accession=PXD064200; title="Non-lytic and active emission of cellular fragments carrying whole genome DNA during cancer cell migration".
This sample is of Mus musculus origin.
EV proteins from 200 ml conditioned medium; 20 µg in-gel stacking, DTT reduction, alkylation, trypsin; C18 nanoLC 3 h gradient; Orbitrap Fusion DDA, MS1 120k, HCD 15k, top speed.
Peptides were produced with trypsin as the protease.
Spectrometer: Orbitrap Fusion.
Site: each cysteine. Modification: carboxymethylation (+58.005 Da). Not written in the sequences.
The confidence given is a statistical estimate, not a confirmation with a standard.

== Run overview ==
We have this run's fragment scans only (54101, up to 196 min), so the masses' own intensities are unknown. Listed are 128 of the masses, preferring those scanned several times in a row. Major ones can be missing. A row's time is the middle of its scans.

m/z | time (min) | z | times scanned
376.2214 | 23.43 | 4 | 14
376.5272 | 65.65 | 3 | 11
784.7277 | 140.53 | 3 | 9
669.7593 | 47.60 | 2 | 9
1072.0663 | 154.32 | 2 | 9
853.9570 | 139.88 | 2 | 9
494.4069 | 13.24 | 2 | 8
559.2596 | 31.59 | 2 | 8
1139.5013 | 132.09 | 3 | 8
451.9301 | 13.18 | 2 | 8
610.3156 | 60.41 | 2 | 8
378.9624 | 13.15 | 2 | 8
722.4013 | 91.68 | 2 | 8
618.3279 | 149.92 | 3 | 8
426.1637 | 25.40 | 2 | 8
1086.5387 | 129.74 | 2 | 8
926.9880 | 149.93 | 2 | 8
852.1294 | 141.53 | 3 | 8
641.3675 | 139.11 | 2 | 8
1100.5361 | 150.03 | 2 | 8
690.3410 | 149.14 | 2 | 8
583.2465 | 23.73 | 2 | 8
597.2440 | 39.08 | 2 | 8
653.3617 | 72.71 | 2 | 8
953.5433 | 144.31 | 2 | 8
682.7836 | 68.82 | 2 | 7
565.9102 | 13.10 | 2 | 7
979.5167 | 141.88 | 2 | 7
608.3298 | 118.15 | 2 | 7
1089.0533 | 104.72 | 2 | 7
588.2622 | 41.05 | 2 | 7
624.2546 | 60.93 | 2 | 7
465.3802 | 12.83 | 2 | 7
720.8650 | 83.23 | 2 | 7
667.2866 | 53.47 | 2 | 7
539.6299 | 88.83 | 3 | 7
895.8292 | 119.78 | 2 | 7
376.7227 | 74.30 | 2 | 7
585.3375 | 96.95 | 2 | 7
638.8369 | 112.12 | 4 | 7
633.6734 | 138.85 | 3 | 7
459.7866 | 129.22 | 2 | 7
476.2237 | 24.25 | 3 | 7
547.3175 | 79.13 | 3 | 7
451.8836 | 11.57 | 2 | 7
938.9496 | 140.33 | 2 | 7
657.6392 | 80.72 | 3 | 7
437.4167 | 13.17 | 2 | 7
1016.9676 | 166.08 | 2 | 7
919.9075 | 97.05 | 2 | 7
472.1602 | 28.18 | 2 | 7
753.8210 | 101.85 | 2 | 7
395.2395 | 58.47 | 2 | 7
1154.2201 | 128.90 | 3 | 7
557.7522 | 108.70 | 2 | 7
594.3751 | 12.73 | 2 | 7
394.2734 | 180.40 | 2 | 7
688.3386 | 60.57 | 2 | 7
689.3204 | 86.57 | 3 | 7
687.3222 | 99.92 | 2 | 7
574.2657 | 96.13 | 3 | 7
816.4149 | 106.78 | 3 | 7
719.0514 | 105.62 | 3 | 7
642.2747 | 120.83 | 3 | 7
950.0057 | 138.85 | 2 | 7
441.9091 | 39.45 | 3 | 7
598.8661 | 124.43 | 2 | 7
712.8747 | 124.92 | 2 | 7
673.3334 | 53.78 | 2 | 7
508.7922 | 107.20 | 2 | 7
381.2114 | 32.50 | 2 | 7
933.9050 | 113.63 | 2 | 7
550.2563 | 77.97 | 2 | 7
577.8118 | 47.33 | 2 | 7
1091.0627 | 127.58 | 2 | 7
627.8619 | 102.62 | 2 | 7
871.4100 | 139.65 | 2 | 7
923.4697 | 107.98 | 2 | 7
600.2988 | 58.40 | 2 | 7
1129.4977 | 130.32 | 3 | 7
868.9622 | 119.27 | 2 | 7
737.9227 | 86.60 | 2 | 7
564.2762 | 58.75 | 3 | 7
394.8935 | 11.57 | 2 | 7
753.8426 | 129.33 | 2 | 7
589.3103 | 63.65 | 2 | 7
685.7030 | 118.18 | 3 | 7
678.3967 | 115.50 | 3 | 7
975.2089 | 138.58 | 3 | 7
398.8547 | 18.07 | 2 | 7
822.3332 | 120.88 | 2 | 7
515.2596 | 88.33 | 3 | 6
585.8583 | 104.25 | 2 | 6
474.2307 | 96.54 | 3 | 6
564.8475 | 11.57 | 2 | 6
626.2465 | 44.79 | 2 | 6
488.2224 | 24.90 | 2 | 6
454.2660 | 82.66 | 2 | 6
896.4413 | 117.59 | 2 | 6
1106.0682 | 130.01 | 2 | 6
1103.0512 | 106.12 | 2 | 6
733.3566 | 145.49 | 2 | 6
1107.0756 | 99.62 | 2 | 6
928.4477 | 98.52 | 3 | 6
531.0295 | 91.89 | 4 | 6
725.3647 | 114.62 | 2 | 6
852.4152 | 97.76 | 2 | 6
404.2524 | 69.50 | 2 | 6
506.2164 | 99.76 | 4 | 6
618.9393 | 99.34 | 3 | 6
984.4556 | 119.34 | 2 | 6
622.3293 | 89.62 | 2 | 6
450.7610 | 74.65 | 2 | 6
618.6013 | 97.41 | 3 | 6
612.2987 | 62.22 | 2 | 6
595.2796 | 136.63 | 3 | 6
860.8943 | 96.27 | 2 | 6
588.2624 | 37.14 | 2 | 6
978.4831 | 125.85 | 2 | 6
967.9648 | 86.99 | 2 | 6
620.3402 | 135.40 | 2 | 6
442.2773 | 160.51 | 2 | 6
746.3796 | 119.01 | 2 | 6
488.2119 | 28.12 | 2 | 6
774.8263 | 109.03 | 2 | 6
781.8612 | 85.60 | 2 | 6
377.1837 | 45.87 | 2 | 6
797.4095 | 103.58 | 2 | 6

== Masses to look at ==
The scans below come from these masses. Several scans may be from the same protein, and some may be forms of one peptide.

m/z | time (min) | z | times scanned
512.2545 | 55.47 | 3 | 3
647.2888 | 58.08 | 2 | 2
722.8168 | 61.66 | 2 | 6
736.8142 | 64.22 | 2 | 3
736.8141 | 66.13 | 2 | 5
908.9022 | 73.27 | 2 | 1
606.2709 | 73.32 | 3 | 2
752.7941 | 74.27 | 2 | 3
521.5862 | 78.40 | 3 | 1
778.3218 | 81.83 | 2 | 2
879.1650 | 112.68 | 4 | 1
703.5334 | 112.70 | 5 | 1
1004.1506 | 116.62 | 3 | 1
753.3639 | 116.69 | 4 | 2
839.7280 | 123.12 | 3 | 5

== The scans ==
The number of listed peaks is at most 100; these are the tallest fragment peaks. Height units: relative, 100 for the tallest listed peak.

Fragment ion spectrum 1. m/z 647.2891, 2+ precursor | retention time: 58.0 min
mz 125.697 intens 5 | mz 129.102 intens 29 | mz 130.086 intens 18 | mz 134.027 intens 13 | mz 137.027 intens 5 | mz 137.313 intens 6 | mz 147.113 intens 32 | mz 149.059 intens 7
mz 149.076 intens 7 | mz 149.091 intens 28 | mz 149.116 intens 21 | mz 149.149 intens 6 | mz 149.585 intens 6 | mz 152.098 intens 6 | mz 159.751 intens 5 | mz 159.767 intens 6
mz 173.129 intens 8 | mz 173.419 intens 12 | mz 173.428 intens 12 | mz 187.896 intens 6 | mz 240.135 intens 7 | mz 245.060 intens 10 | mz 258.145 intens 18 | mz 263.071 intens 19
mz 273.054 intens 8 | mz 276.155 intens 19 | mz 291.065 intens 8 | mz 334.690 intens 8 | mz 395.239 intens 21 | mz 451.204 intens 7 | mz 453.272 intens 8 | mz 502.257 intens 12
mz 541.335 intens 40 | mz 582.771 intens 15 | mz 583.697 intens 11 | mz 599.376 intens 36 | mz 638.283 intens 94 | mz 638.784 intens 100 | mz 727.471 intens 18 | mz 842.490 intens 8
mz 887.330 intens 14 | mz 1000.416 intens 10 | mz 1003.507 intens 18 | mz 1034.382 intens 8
Assignments:
precursor-NH3++ 638.784
precursor-H2O++ 638.283
y5+ 599.376
y1+ 147.113
y1-H2O+ 129.102
y2+ 276.155
a2+ 263.071
y1-NH3+ 130.086
y6+ 727.471
y8+ 1003.507
y2-H2O+ 258.145
y9++ 582.771
b7-H2O+ 887.330
y8++ 502.257
b8-H2O+ 1000.416
b2+ 291.065
b2-H2O+ 273.054
y7+ 842.490
internal PLLE 453.272
Interpretation: ECCDKPLLEK [very high]

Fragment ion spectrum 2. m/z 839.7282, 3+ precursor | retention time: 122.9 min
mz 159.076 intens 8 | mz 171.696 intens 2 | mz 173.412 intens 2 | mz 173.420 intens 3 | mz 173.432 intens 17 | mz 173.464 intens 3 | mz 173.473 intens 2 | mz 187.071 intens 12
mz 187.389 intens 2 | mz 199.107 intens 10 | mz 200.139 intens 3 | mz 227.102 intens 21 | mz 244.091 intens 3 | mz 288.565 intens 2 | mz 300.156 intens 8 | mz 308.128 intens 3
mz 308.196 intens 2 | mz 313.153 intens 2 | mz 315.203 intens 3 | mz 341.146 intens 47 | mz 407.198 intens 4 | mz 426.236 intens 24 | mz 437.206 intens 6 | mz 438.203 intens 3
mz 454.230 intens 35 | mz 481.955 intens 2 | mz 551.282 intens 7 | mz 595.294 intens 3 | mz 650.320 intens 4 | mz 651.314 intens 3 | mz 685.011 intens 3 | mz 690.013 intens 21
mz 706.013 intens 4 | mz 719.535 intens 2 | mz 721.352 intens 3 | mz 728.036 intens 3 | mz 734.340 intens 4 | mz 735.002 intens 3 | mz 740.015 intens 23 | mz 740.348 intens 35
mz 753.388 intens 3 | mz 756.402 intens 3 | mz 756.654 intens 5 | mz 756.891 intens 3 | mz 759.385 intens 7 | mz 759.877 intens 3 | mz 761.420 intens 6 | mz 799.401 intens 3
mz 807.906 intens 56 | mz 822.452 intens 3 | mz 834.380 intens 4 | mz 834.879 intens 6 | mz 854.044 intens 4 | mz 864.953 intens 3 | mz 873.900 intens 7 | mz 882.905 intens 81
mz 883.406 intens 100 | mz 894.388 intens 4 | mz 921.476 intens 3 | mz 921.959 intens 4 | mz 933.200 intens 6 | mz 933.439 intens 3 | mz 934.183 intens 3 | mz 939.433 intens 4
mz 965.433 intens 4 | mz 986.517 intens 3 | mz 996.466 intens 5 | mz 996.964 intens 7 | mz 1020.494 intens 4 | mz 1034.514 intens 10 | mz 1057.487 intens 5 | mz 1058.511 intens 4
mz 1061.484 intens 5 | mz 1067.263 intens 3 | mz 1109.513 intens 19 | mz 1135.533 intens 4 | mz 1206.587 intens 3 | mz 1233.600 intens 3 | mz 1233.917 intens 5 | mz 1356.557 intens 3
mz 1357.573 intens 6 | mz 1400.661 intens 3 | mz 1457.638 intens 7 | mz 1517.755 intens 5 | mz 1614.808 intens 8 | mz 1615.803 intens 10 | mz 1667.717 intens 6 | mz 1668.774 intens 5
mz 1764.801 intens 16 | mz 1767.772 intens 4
Assignments: none
Interpretation: no peptide assigned

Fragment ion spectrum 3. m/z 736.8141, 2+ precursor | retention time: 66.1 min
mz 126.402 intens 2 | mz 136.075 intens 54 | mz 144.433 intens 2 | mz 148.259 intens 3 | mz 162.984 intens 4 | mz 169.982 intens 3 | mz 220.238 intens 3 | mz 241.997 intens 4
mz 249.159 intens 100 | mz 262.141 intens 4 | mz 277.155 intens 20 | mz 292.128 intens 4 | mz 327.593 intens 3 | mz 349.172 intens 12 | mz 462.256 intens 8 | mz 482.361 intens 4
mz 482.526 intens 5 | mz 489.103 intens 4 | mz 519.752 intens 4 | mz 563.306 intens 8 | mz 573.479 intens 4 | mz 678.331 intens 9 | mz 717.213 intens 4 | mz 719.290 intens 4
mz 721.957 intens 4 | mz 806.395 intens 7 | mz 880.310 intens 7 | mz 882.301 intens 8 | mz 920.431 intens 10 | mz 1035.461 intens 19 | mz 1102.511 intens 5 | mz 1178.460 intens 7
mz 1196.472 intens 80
Assignments:
a2+ 249.159
y10+ 1196.472
immonium Y 136.075
b2+ 277.155
y9+ 1035.461
y3+ 349.172
y8+ 920.431
y6+ 678.331
y5+ 563.306
y4+ 462.256
y7+ 806.395
y10-H2O+ 1178.460
y2+ 262.141
Interpretation: YICDNQDTISS[+27.9949]K [high]; else YICDNQDTIS[+27.9949]SK [very low]
The site of the modification is ambiguous.

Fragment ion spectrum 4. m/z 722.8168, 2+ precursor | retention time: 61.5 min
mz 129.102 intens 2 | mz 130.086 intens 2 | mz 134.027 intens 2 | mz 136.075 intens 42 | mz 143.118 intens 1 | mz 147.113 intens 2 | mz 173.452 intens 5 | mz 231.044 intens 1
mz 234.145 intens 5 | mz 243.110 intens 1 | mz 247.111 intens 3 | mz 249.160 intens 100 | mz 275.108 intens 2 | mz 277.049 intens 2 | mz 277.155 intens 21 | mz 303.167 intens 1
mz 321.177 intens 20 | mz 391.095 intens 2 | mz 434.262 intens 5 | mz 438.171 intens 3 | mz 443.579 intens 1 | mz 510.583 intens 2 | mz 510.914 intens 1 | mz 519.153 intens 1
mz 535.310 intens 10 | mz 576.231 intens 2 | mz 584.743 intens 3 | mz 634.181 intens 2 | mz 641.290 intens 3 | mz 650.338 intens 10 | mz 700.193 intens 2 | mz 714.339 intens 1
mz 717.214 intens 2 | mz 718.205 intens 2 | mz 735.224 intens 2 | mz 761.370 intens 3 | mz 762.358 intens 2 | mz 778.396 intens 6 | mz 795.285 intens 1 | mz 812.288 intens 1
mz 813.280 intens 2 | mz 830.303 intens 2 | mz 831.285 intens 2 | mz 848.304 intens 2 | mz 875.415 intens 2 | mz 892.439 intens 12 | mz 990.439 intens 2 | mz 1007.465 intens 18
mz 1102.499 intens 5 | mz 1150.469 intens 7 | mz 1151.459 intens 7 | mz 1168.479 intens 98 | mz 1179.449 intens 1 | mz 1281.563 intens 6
Compared with scan 3, this peptide measures about 27.99 Da lighter. Recurring here: scan 3's b2+. Moved by the same mass: that scan's y2+ to 234.145, y3+ to 321.177, y4+ to 434.262, y5+ to 535.310, y6+ to 650.338.
Assignments:
a2+ 249.160
y10+ 1168.479
immonium Y 136.075
b2+ 277.155
y3+ 321.177
y9+ 1007.465
y8+ 892.439
y5+ 535.310
y6+ 650.338
y10-NH3+ 1151.459
y10-H2O+ 1150.469
y7+ 778.396
y11+ 1281.563
y4+ 434.262
y2+ 234.145
b3+ 438.171
y10++ 584.743
y11++ 641.290
internal IC-CO 247.111
y7-NH3+ 761.370
y1+ 147.113
y10-NH3++ 576.231
y9-NH3+ 990.439
internal CDN 391.095
internal CD 277.049
y8-NH3+ 875.415
y1-H2O+ 129.102
y1-NH3+ 130.086
internal IC 275.108
internal CDNQ 519.153
y3-H2O+ 303.167
internal NQ 243.110
Interpretation: YICDNQDTISSK [very high]

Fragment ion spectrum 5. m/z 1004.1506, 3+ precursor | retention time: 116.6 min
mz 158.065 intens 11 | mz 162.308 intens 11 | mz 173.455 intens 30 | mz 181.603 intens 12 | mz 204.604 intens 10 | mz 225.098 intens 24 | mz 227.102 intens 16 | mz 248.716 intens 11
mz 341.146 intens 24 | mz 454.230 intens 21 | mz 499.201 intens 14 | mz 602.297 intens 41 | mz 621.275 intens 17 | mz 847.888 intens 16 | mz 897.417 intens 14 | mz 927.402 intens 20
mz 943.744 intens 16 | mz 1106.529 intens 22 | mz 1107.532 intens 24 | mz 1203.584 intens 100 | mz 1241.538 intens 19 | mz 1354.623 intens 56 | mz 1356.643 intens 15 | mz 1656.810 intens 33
Assignments:
y11+ 1203.584
b12+ 1354.623
y11++ 602.297
y15+ 1656.810
b2+ 225.098
internal PEN 341.146
y10+ isotope 1107.532
y10+ 1106.529
internal IPEN 454.230
b8+ 927.402
b11+ 1241.538
b11++ 621.275
internal PE 227.102
b15++ 847.888
b4+ 499.201
Interpretation: SHCIAEVEKDAIPENLPPLTADFAEDK [high]

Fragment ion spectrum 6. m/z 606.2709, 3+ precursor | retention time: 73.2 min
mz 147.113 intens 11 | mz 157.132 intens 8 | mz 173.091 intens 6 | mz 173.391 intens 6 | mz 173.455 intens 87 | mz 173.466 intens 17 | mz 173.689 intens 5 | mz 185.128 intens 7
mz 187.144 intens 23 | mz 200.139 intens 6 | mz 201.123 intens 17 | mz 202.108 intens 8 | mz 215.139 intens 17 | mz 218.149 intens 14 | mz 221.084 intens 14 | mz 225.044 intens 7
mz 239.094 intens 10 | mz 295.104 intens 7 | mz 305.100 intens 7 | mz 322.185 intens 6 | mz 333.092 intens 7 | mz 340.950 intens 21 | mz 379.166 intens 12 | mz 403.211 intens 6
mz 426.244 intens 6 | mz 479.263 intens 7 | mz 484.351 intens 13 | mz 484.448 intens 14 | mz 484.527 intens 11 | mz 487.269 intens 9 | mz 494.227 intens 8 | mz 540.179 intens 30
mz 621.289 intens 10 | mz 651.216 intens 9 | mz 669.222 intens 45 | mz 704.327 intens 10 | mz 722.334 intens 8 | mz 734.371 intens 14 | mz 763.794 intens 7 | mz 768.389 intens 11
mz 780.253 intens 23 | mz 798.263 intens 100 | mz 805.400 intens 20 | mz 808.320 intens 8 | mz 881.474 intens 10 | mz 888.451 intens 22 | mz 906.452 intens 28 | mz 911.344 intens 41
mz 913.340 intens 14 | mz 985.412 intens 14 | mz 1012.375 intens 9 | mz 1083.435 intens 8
Assignments:
y6+ 798.263
y5+ 669.222
y7+ 911.344
y4+ 540.179
b8+ 906.452
internal TL-CO 187.144
y6-H2O+ 780.253
b8-H2O+ 888.451
b7+ 805.400
y2-NH3+ 201.123
internal TL 215.139
b6+ 734.371
y2+ 218.149
y3+ 379.166
y1+ 147.113
y5-H2O+ 651.216
y13-NH3++ 808.320
a2+ 157.132
y9+ 1083.435
b2+ 185.128
b7++ 403.211
y2-H2O+ 200.139
internal AT 173.091
Interpretation: LAKEYEATLEECCAK [very high]

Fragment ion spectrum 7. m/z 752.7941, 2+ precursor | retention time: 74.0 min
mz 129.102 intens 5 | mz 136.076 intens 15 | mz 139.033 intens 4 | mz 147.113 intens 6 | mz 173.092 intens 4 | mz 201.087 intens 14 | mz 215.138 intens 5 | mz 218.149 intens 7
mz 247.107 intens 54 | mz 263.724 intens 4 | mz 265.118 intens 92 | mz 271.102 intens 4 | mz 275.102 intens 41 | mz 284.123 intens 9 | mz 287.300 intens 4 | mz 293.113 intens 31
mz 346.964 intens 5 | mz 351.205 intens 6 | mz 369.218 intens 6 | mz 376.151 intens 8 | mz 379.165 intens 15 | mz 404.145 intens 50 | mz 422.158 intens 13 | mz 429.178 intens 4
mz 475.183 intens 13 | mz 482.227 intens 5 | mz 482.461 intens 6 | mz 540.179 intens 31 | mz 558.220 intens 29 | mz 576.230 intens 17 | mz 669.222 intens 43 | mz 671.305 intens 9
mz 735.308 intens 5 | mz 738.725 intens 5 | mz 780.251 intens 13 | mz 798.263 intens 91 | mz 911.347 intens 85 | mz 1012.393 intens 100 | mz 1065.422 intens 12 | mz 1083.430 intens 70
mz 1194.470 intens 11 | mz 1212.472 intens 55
Relative to scan 6, this peptide measures about 312.22 Da lighter. The peaks in common include scan 6's y1+, y2+, y3+, y4+, y5+, y6+, y7+ and y9+. Shifted by that mass: that scan's b6+ to 422.158 (b3+ here).
Assignments:
y8+ 1012.393
a2+ 265.118
y6+ 798.263
y7+ 911.347
y9+ 1083.430
y10+ 1212.472
b3-H2O+ 404.145
y5+ 669.222
b2-H2O+ 275.102
b2+ 293.113
y4+ 540.179
b5-H2O+ 576.230
immonium Y 136.076
y3+ 379.165
internal EA 201.087
y6-H2O+ 780.251
b3+ 422.158
b4-H2O+ 475.183
y9-H2O+ 1065.422
y10-H2O+ 1194.470
y2+ 218.149
y1+ 147.113
y1-H2O+ 129.102
internal TL 215.138
internal AT 173.092
Interpretation: EYEATLEECCAK [very high]

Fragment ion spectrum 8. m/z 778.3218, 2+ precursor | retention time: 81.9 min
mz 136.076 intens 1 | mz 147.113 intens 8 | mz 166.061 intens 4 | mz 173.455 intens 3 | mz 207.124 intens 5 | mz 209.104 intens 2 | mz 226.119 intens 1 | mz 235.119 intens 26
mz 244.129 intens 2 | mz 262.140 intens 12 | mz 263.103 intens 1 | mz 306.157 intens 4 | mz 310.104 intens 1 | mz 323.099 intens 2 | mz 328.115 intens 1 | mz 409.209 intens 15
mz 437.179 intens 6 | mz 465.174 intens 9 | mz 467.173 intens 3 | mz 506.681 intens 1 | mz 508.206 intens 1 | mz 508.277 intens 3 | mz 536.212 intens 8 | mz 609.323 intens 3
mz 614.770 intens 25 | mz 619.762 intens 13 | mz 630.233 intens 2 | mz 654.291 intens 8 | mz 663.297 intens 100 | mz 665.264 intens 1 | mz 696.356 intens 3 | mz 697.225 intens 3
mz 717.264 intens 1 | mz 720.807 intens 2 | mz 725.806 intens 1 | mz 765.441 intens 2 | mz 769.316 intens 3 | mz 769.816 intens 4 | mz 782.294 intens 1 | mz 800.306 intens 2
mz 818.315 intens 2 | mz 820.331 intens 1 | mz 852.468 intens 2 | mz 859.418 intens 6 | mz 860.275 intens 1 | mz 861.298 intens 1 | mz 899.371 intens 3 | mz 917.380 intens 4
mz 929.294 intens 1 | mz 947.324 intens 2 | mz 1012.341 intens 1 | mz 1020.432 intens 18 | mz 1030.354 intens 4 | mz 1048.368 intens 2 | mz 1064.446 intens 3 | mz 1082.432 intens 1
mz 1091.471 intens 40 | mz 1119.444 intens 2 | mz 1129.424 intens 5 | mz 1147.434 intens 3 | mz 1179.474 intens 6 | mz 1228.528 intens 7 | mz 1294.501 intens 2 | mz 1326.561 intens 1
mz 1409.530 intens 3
Assignments:
y11++ 663.297
y9+ 1091.471
internal PH 235.119
y10++ 614.770
y8+ 1020.432
y3+ 409.209
y2+ 262.140
b4+ 465.174
y1+ 147.113
y11-H2O++ 654.291
b5+ 536.212
y10+ 1228.528
a4+ 437.179
y7+ 859.418
b10-H2O+ 1129.424
internal PH-CO 207.124
precursor-NH3++ 769.816
internal PHA 306.157
b9-H2O+ 1030.354
b6+ 697.225
y4+ 508.277
y6+ 696.356
b10+ 1147.434
y5+ 609.323
precursor-H2O++ 769.316
b12+ 1409.530
internal PHAC 467.173
y12++ 720.807
b9+ 1048.368
internal PHACY 630.233
b11+ 1294.501
b8+ 947.324
internal HA 209.104
y2-H2O+ 244.129
a10+ 1119.444
immonium Y 136.076
b3-H2O+ 310.104
internal PHACYS 717.264
b3+ 328.115
internal FD 263.103
Interpretation: DDPHACYSTVFDK [very high]

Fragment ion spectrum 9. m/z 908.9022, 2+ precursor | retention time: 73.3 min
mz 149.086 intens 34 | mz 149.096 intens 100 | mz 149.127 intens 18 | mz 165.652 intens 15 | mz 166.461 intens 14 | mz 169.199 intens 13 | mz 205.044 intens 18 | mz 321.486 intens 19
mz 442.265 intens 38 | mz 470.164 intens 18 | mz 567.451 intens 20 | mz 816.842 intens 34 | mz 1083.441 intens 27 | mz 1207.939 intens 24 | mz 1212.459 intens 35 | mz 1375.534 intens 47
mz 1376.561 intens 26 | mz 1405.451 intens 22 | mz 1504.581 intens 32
Assignments:
y11+ 1375.534
b4+ 442.265
y10+ 1212.459
y13++ 816.842
y12+ 1504.581
y9+ 1083.441
Interpretation: LAKEYEATLEECCAK [high]

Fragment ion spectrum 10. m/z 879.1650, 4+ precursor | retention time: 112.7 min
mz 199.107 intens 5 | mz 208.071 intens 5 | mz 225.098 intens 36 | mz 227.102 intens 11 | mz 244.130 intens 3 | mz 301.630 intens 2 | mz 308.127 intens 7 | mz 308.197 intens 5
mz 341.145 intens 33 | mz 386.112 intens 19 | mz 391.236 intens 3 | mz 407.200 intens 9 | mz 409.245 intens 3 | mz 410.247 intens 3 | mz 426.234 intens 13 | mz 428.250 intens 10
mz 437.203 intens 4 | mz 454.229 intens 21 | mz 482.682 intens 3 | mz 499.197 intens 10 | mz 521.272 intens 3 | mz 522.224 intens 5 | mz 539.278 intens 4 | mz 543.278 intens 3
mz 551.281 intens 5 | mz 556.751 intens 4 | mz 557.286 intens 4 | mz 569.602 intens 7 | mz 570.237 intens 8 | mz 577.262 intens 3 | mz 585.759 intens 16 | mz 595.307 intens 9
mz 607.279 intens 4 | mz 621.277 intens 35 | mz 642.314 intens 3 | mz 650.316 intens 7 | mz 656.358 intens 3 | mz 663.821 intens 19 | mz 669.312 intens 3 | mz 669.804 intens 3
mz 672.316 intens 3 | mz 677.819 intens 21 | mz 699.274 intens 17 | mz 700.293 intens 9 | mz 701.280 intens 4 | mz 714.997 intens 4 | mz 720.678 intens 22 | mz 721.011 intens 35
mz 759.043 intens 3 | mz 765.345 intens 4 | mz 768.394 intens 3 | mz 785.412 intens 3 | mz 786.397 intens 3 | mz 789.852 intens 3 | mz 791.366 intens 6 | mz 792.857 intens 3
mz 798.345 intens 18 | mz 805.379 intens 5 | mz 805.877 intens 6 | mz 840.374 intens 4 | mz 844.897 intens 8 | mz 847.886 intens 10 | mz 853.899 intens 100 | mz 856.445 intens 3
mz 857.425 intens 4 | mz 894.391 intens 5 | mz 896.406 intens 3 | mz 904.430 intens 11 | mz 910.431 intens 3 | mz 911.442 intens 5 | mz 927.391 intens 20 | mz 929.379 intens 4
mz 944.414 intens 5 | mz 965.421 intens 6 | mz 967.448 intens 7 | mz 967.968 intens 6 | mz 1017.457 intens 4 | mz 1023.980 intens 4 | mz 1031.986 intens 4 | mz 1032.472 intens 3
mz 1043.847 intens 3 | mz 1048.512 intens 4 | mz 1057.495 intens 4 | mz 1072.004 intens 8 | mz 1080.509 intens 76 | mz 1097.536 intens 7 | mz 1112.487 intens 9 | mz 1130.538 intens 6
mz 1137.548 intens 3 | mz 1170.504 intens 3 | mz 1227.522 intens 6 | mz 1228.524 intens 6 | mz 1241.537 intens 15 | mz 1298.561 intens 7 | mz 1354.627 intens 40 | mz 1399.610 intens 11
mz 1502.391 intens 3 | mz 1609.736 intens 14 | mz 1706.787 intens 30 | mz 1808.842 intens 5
Relative to scan 5, the neutral mass is about 503.20 Da heavier. Recurring here: that scan's b2+, b4+, b8+, b11+, b11++, b12+ and b15++. Shifted by that mass, divided by the ion's charge: scan 5's y10+ to 1609.736 (y14+ here), y11+ to 1706.787 (y15+ here), y11++ to 853.899 (y15++ here).
Assignments:
y15++ 853.899
y19++ 1080.509
b12+ 1354.627
b2+ 225.098
b11++ 621.277
y19+++ isotope 721.011
internal PEN 341.145
y15+ 1706.787
y19+++ 720.678
internal IPEN 454.229
b12++ 677.819
b8+ 927.391
b3+ 386.112
b7+ 798.345
b6+ 699.274
b10++ 585.759
b11+ 1241.537
y14+ 1609.736
b16++ 904.430
y12+ 1399.610
internal PE 227.102
b15++ 847.886
internal KDAI 428.250
b4+ 499.197
y3+ 407.200
y9+ 1112.487
internal PPLTAD 595.307
y19-NH3++ 1072.004
b5+ 570.237
y15-H2O++ 844.897
y11+ 1298.561
y15+++ 569.602
y5+ 650.316
y2+ 308.127
y14++ isotope 805.877
y10+ isotope 1228.524
y8+ 965.421
y10+ 1227.522
internal PE-CO 199.107
y4+ 522.224
y7+ 894.391
internal LPP 308.197
y14++ 805.379
internal PENLP 551.281
y9++ 556.751
y18++ 1031.986
y6+ 765.345
b10+ 1170.504
internal KD 244.130
y16++ 910.431
internal PPLT 409.245
b12-NH3++ 669.312
Interpretation: SHCIAEVEKDAIPENLPPLTADFAEDKDVCK [very high]

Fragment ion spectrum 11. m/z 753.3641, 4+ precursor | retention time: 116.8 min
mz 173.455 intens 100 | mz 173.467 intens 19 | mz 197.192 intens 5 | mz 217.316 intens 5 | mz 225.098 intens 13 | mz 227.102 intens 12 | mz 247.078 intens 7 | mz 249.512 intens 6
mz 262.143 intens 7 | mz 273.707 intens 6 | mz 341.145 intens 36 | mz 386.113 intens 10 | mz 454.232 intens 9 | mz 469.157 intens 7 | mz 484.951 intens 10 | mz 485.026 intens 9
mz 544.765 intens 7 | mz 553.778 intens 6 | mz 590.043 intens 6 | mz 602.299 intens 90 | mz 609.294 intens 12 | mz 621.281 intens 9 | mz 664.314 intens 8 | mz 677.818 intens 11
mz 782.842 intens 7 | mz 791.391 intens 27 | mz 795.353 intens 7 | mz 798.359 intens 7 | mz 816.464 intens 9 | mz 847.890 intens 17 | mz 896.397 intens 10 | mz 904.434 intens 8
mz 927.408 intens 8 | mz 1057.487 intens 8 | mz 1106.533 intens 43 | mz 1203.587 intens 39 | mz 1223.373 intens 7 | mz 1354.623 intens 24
Same neutral mass as scan 5, in a different charge state and at about the same time. Shared peaks include that scan's b2+, b11++, b12+, b15++, y10+, y11+ and y11++.
Assignments:
y11++ 602.299
y10+ 1106.533
y11+ 1203.587
internal PEN 341.145
b12+ 1354.623
b15++ 847.890
b2+ 225.098
internal PE 227.102
y5+ 609.294
b12++ 677.818
b3+ 386.113
y8+ 896.397
internal IPEN 454.232
b11++ 621.281
b16++ 904.434
b7+ 798.359
y2+ 262.143
y7+ 795.353
y10-H2O++ 544.765
y10++ 553.778
Interpretation: SHCIAEVEKDAIPENLPPLTADFAEDK [high]

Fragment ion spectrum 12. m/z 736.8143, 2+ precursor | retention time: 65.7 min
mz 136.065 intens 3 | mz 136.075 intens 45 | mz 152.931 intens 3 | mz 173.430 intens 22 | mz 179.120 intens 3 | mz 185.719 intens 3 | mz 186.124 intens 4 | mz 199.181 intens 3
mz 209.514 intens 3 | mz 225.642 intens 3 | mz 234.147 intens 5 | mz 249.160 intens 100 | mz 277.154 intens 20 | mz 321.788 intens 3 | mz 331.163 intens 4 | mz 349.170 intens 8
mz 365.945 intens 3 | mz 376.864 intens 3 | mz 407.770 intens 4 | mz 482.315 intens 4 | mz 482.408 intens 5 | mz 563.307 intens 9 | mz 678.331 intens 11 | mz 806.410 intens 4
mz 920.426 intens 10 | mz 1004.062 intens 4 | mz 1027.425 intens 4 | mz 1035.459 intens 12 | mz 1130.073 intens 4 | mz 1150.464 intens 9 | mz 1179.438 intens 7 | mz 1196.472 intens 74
Same precursor as scan 3 and at about the same time. A modification may sit on another residue here, which would move the fragments between the two sites. Recurring here: that scan's b2+, y3+, y5+, y6+, y8+, y9+ and y10+.
Assignments:
a2+ 249.160
y10+ 1196.472
immonium Y 136.075
b2+ 277.154
y9+ 1035.459
y6+ 678.331
y8+ 920.426
y5+ 563.307
y3+ 349.170
y10-NH3+ 1179.438
y2+ 234.147
y3-H2O+ 331.163
Interpretation: YICDNQDTIS[+27.9949]SK [high]; else YICDNQDTISS[+27.9949]K [very low]
The site of the modification is ambiguous.

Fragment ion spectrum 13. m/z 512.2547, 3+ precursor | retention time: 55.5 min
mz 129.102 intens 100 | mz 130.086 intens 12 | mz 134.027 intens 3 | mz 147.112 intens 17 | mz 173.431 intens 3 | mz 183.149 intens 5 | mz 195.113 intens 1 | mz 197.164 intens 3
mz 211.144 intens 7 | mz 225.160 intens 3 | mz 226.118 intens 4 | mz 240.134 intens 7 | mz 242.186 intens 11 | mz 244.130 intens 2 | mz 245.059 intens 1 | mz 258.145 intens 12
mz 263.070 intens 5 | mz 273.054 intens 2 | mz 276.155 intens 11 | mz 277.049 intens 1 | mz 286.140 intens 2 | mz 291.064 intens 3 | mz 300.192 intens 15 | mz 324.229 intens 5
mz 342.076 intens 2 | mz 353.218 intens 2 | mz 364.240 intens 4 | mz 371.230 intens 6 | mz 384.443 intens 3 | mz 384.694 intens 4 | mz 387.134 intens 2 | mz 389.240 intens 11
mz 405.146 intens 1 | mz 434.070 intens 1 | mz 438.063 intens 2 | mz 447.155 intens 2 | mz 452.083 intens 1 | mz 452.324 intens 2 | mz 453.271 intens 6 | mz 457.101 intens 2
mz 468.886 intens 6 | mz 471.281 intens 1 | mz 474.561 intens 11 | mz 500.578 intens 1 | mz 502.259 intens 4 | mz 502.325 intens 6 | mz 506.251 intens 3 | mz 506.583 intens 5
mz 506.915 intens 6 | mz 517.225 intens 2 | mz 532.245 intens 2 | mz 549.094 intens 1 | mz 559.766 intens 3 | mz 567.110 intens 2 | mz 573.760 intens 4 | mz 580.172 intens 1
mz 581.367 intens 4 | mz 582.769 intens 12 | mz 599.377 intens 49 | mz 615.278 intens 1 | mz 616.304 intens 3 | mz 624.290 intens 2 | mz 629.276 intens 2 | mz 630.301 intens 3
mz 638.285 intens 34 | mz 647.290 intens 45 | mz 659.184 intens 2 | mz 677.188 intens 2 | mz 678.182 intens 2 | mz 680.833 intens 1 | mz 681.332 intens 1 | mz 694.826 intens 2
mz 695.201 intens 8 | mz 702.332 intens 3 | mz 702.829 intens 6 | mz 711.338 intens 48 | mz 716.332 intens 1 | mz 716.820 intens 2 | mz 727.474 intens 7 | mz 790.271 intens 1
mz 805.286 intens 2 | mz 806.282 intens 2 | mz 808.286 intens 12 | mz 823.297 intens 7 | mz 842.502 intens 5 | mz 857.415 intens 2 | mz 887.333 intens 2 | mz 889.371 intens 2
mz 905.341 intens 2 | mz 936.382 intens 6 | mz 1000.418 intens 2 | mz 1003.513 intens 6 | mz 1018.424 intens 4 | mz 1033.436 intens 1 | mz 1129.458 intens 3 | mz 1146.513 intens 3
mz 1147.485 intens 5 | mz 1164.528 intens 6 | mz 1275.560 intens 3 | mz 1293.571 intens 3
Compared with scan 1, the neutral mass is about 241.18 Da heavier. The peaks in common include that scan's y1+, y2+, y5+, y6+, y7+, y8+, y8++ and y9++. Moved by the same mass: scan 1's b2+ to 532.245 (b4+ here).
Assignments:
y1-H2O+ 129.102
y5+ 599.377
y11++ 711.338
y10++ 647.290
y10-H2O++ 638.285
y1+ 147.112
y5++ 300.192
y9++ 582.769
y1-NH3+ 130.086
b6+ 808.286
y2-H2O+ 258.145
y11+++ 474.561
b2+ 242.186
y2+ 276.155
y3+ 389.240
y6+ 727.474
internal PL 211.144
y11-NH3++ 702.829
internal PLLE 453.271
y8+ 1003.513
b7+ 936.382
y4+ 502.325
precursor-NH3+++ isotope 506.915
b3+ 371.230
y9+ 1164.528
precursor-NH3+++ 506.583
internal PLL 324.229
internal EC-CO 263.070
internal PL-CO 183.149
y7+ 842.502
y6++ 364.240
y8++ 502.259
b9++ 573.760
y5-H2O+ 581.367
b9+ 1146.513
internal EC 291.064
precursor-H2O+++ 506.251
y10-H2O+ 1275.560
b10++ 630.301
y11-H2O++ 702.332
b2-NH3+ 225.160
y10+ 1293.571
internal ECCD 567.110
internal DK 244.130
b11++ 694.826
b3-H2O+ 353.218
internal KPLL 452.324
internal CCD 438.063
internal EC-H2O 273.054
b4+ 532.245
b8++ 517.225
b8+ 1033.436
internal CDK 405.146
b6-H2O+ 790.271
internal CD 277.049
internal KECC 580.172
internal ECC-H2O 434.070
internal ECC 452.083
Interpretation: LKECCDKPLLEK [very high]

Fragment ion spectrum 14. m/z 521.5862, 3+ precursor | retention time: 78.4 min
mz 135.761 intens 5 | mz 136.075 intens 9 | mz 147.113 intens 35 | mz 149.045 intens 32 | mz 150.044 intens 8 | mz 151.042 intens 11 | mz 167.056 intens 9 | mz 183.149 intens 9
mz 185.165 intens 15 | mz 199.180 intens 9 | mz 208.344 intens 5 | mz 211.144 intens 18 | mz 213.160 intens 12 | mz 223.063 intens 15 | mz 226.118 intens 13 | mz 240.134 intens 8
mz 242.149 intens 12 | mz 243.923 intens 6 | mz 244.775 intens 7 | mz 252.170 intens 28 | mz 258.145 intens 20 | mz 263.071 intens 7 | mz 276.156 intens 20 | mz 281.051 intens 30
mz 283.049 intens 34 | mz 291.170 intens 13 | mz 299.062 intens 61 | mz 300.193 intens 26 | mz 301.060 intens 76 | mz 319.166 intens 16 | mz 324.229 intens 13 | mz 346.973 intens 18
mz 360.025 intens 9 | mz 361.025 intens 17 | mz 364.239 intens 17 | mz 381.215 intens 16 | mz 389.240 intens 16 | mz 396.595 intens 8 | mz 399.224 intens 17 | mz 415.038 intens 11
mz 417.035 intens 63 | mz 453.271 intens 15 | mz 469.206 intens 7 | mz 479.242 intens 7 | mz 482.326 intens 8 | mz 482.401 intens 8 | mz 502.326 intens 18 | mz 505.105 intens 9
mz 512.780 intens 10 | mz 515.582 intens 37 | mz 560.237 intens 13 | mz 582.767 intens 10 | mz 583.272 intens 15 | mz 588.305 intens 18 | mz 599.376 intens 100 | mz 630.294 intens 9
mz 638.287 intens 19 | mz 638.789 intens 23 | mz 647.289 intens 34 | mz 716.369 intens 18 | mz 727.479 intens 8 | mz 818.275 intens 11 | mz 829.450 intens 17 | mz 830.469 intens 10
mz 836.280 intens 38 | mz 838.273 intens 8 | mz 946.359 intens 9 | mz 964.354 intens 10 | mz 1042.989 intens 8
Against scan 13, this peptide measures about 27.99 Da heavier. Recurring here: that scan's y2+, y3+, y4+, y5+, y5++, y6++, y9++ and y10++. Moved by the same mass: that scan's b3+ to 399.224, b4+ to 560.237, b6+ to 836.280.
Assignments:
y5+ 599.376
b6+ 836.280
precursor-H2O+++ 515.582
y1+ 147.113
y10++ 647.289
b2-H2O+ 252.170
y5++ 300.193
y10-H2O++ isotope 638.789
y2+ 276.156
y2-H2O+ 258.145
y10-H2O++ 638.287
y4+ 502.326
b3+ 399.224
y6++ 364.239
y3+ 389.240
b3-H2O+ 381.215
internal PLLE 453.271
internal PLL 324.229
b4+ 560.237
b6-H2O+ 818.275
y9++ 582.767
b7-H2O+ 946.359
Interpretation: [+27.9949]-LKECCDKPLLEK [high]

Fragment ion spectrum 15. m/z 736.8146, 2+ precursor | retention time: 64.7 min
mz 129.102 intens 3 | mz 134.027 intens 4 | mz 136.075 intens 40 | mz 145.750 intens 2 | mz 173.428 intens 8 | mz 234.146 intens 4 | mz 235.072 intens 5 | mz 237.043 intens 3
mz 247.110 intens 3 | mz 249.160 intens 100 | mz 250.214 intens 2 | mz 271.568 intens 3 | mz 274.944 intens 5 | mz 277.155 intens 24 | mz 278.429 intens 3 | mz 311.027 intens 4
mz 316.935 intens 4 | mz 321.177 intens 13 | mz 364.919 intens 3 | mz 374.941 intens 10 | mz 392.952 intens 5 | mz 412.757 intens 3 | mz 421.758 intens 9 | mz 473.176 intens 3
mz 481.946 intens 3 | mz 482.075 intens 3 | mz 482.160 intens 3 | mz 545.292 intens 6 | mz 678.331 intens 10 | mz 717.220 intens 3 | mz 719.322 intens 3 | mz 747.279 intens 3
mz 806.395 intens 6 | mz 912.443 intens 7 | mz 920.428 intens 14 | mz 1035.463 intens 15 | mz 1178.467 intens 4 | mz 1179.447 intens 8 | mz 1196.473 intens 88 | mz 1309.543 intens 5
Same precursor as scan 12. A modification may sit on another residue here, which would move the fragments between the two sites. Recurring here: that scan's b2+, y2+, y6+, y8+, y9+ and y10+.
Assignments:
a2+ 249.160
y10+ 1196.473
immonium Y 136.075
b2+ 277.155
y9+ 1035.463
y8+ 920.428
y3+ 321.177
y6+ 678.331
y10-NH3+ 1179.447
y7+ 806.395
y5-H2O+ 545.292
y11+ 1309.543
y2+ 234.146
y10-H2O+ 1178.467
y1-H2O+ 129.102
Interpretation: YICDNQDT[+27.9949]ISSK [high]

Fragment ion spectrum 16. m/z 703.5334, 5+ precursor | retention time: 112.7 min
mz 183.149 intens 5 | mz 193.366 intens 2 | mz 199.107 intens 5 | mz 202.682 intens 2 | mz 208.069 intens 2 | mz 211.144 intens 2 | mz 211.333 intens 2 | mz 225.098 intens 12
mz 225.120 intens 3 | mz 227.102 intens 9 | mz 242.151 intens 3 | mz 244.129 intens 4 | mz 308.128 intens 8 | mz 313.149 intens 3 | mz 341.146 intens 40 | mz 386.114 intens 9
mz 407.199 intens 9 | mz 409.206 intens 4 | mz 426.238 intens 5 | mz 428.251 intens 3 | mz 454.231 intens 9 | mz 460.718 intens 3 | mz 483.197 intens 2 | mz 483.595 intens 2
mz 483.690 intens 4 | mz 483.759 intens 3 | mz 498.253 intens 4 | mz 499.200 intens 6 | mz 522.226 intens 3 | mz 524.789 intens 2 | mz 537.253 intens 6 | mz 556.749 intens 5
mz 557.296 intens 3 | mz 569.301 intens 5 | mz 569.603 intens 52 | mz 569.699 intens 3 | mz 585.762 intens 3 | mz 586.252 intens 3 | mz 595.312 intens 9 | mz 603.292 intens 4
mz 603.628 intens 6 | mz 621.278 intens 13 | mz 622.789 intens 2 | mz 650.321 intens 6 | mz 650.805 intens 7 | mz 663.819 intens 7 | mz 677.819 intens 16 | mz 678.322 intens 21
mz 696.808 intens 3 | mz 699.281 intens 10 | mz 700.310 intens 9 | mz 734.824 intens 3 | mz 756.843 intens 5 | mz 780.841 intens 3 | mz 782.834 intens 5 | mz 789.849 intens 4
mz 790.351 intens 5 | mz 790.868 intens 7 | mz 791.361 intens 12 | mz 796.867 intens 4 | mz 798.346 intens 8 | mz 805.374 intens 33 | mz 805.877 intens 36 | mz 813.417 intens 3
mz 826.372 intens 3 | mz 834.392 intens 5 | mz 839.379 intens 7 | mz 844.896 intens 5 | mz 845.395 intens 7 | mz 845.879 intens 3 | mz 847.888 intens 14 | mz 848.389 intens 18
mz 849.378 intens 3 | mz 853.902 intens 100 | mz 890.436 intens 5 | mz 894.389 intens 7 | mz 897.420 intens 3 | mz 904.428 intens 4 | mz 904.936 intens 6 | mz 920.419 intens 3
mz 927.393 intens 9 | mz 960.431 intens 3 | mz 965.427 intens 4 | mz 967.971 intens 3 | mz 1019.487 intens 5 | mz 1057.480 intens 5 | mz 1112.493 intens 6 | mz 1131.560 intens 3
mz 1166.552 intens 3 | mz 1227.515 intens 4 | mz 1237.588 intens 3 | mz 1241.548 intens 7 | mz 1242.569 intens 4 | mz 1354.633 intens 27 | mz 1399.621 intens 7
Same neutral mass as scan 10, in a different charge state and at about the same time. The peaks in common include that scan's y8+, y9+, y9++, y10+, y12+, y14++, y15++ and y15+++.
Assignments:
y15++ 853.902
y15+++ 569.603
internal PEN 341.146
y14++ isotope 805.877
y14++ 805.374
b12+ 1354.633
b12++ isotope 678.322
b15++ isotope 848.389
b12++ 677.819
b15++ 847.888
b11++ 621.278
b2+ 225.098
b6+ 699.281
internal PE 227.102
internal IPEN 454.231
internal PPLTAD 595.312
b8+ 927.393
y3+ 407.199
y12++ 700.310
b3+ 386.114
y2+ 308.128
b7+ 798.346
b11+ 1241.548
y15-NH3++ 845.395
b15-NH3++ 839.379
b14++ 790.868
y12+ 1399.621
y7+ 894.389
y14+++ 537.253
y9+ 1112.493
y5+ 650.321
b16++ isotope 904.936
b16+++ isotope 603.628
b4+ 499.200
internal IP-CO 183.149
y15-H2O++ 844.896
internal PE-CO 199.107
y9++ 556.749
y13++ 756.843
internal PLTAD 498.253
b16++ 904.428
y10+ 1227.515
y14-NH3++ 796.867
b16+++ 603.292
y8+ 965.427
internal KD 244.129
b10++ 585.762
y4+ 522.226
internal KDAI 428.251
internal IP 211.144
Interpretation: SHCIAEVEKDAIPENLPPLTADFAEDKDVCK [very high]

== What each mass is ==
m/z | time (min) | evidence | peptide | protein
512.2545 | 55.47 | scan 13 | LKECCDKPLLEK | ALB of Bos taurus, a contaminant
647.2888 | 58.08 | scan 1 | ECCDKPLLEK | ALB of Bos taurus, a contaminant
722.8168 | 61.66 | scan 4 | YICDNQDTISSK | ALB of Bos taurus, a contaminant
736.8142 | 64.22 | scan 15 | YICDNQDT[+27.9949]ISSK | ALB of Bos taurus, a contaminant
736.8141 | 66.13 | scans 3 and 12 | YICDNQDTISS[+27.9949]K (site uncertain) | ALB of Bos taurus, a contaminant
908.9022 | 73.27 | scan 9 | LAKEYEATLEECCAK | ALB of Bos taurus, a contaminant
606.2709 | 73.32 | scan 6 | LAKEYEATLEECCAK | ALB of Bos taurus, a contaminant
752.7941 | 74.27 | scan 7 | EYEATLEECCAK | ALB of Bos taurus, a contaminant
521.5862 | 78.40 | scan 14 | [+27.9949]-LKECCDKPLLEK | ALB of Bos taurus, a contaminant
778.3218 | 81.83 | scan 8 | DDPHACYSTVFDK | ALB of Bos taurus, a contaminant
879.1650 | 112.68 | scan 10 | SHCIAEVEKDAIPENLPPLTADFAEDKDVCK | ALB of Bos taurus, a contaminant
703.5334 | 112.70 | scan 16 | SHCIAEVEKDAIPENLPPLTADFAEDKDVCK | ALB of Bos taurus, a contaminant
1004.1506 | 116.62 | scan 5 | SHCIAEVEKDAIPENLPPLTADFAEDK | ALB of Bos taurus, a contaminant
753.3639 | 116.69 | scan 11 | SHCIAEVEKDAIPENLPPLTADFAEDK | ALB of Bos taurus, a contaminant
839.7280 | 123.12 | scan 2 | no label | -

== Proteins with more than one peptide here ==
- Scans 1, 3, 4, 5, 6, 7, 8, 9, 10, 11, 12, 13, 14, 15 and 16: 8 peptides of Albumin (ALB, P02769, Bos taurus), a common contaminant. These scans cover residues 286-340 and 372-399 of its 607 residues.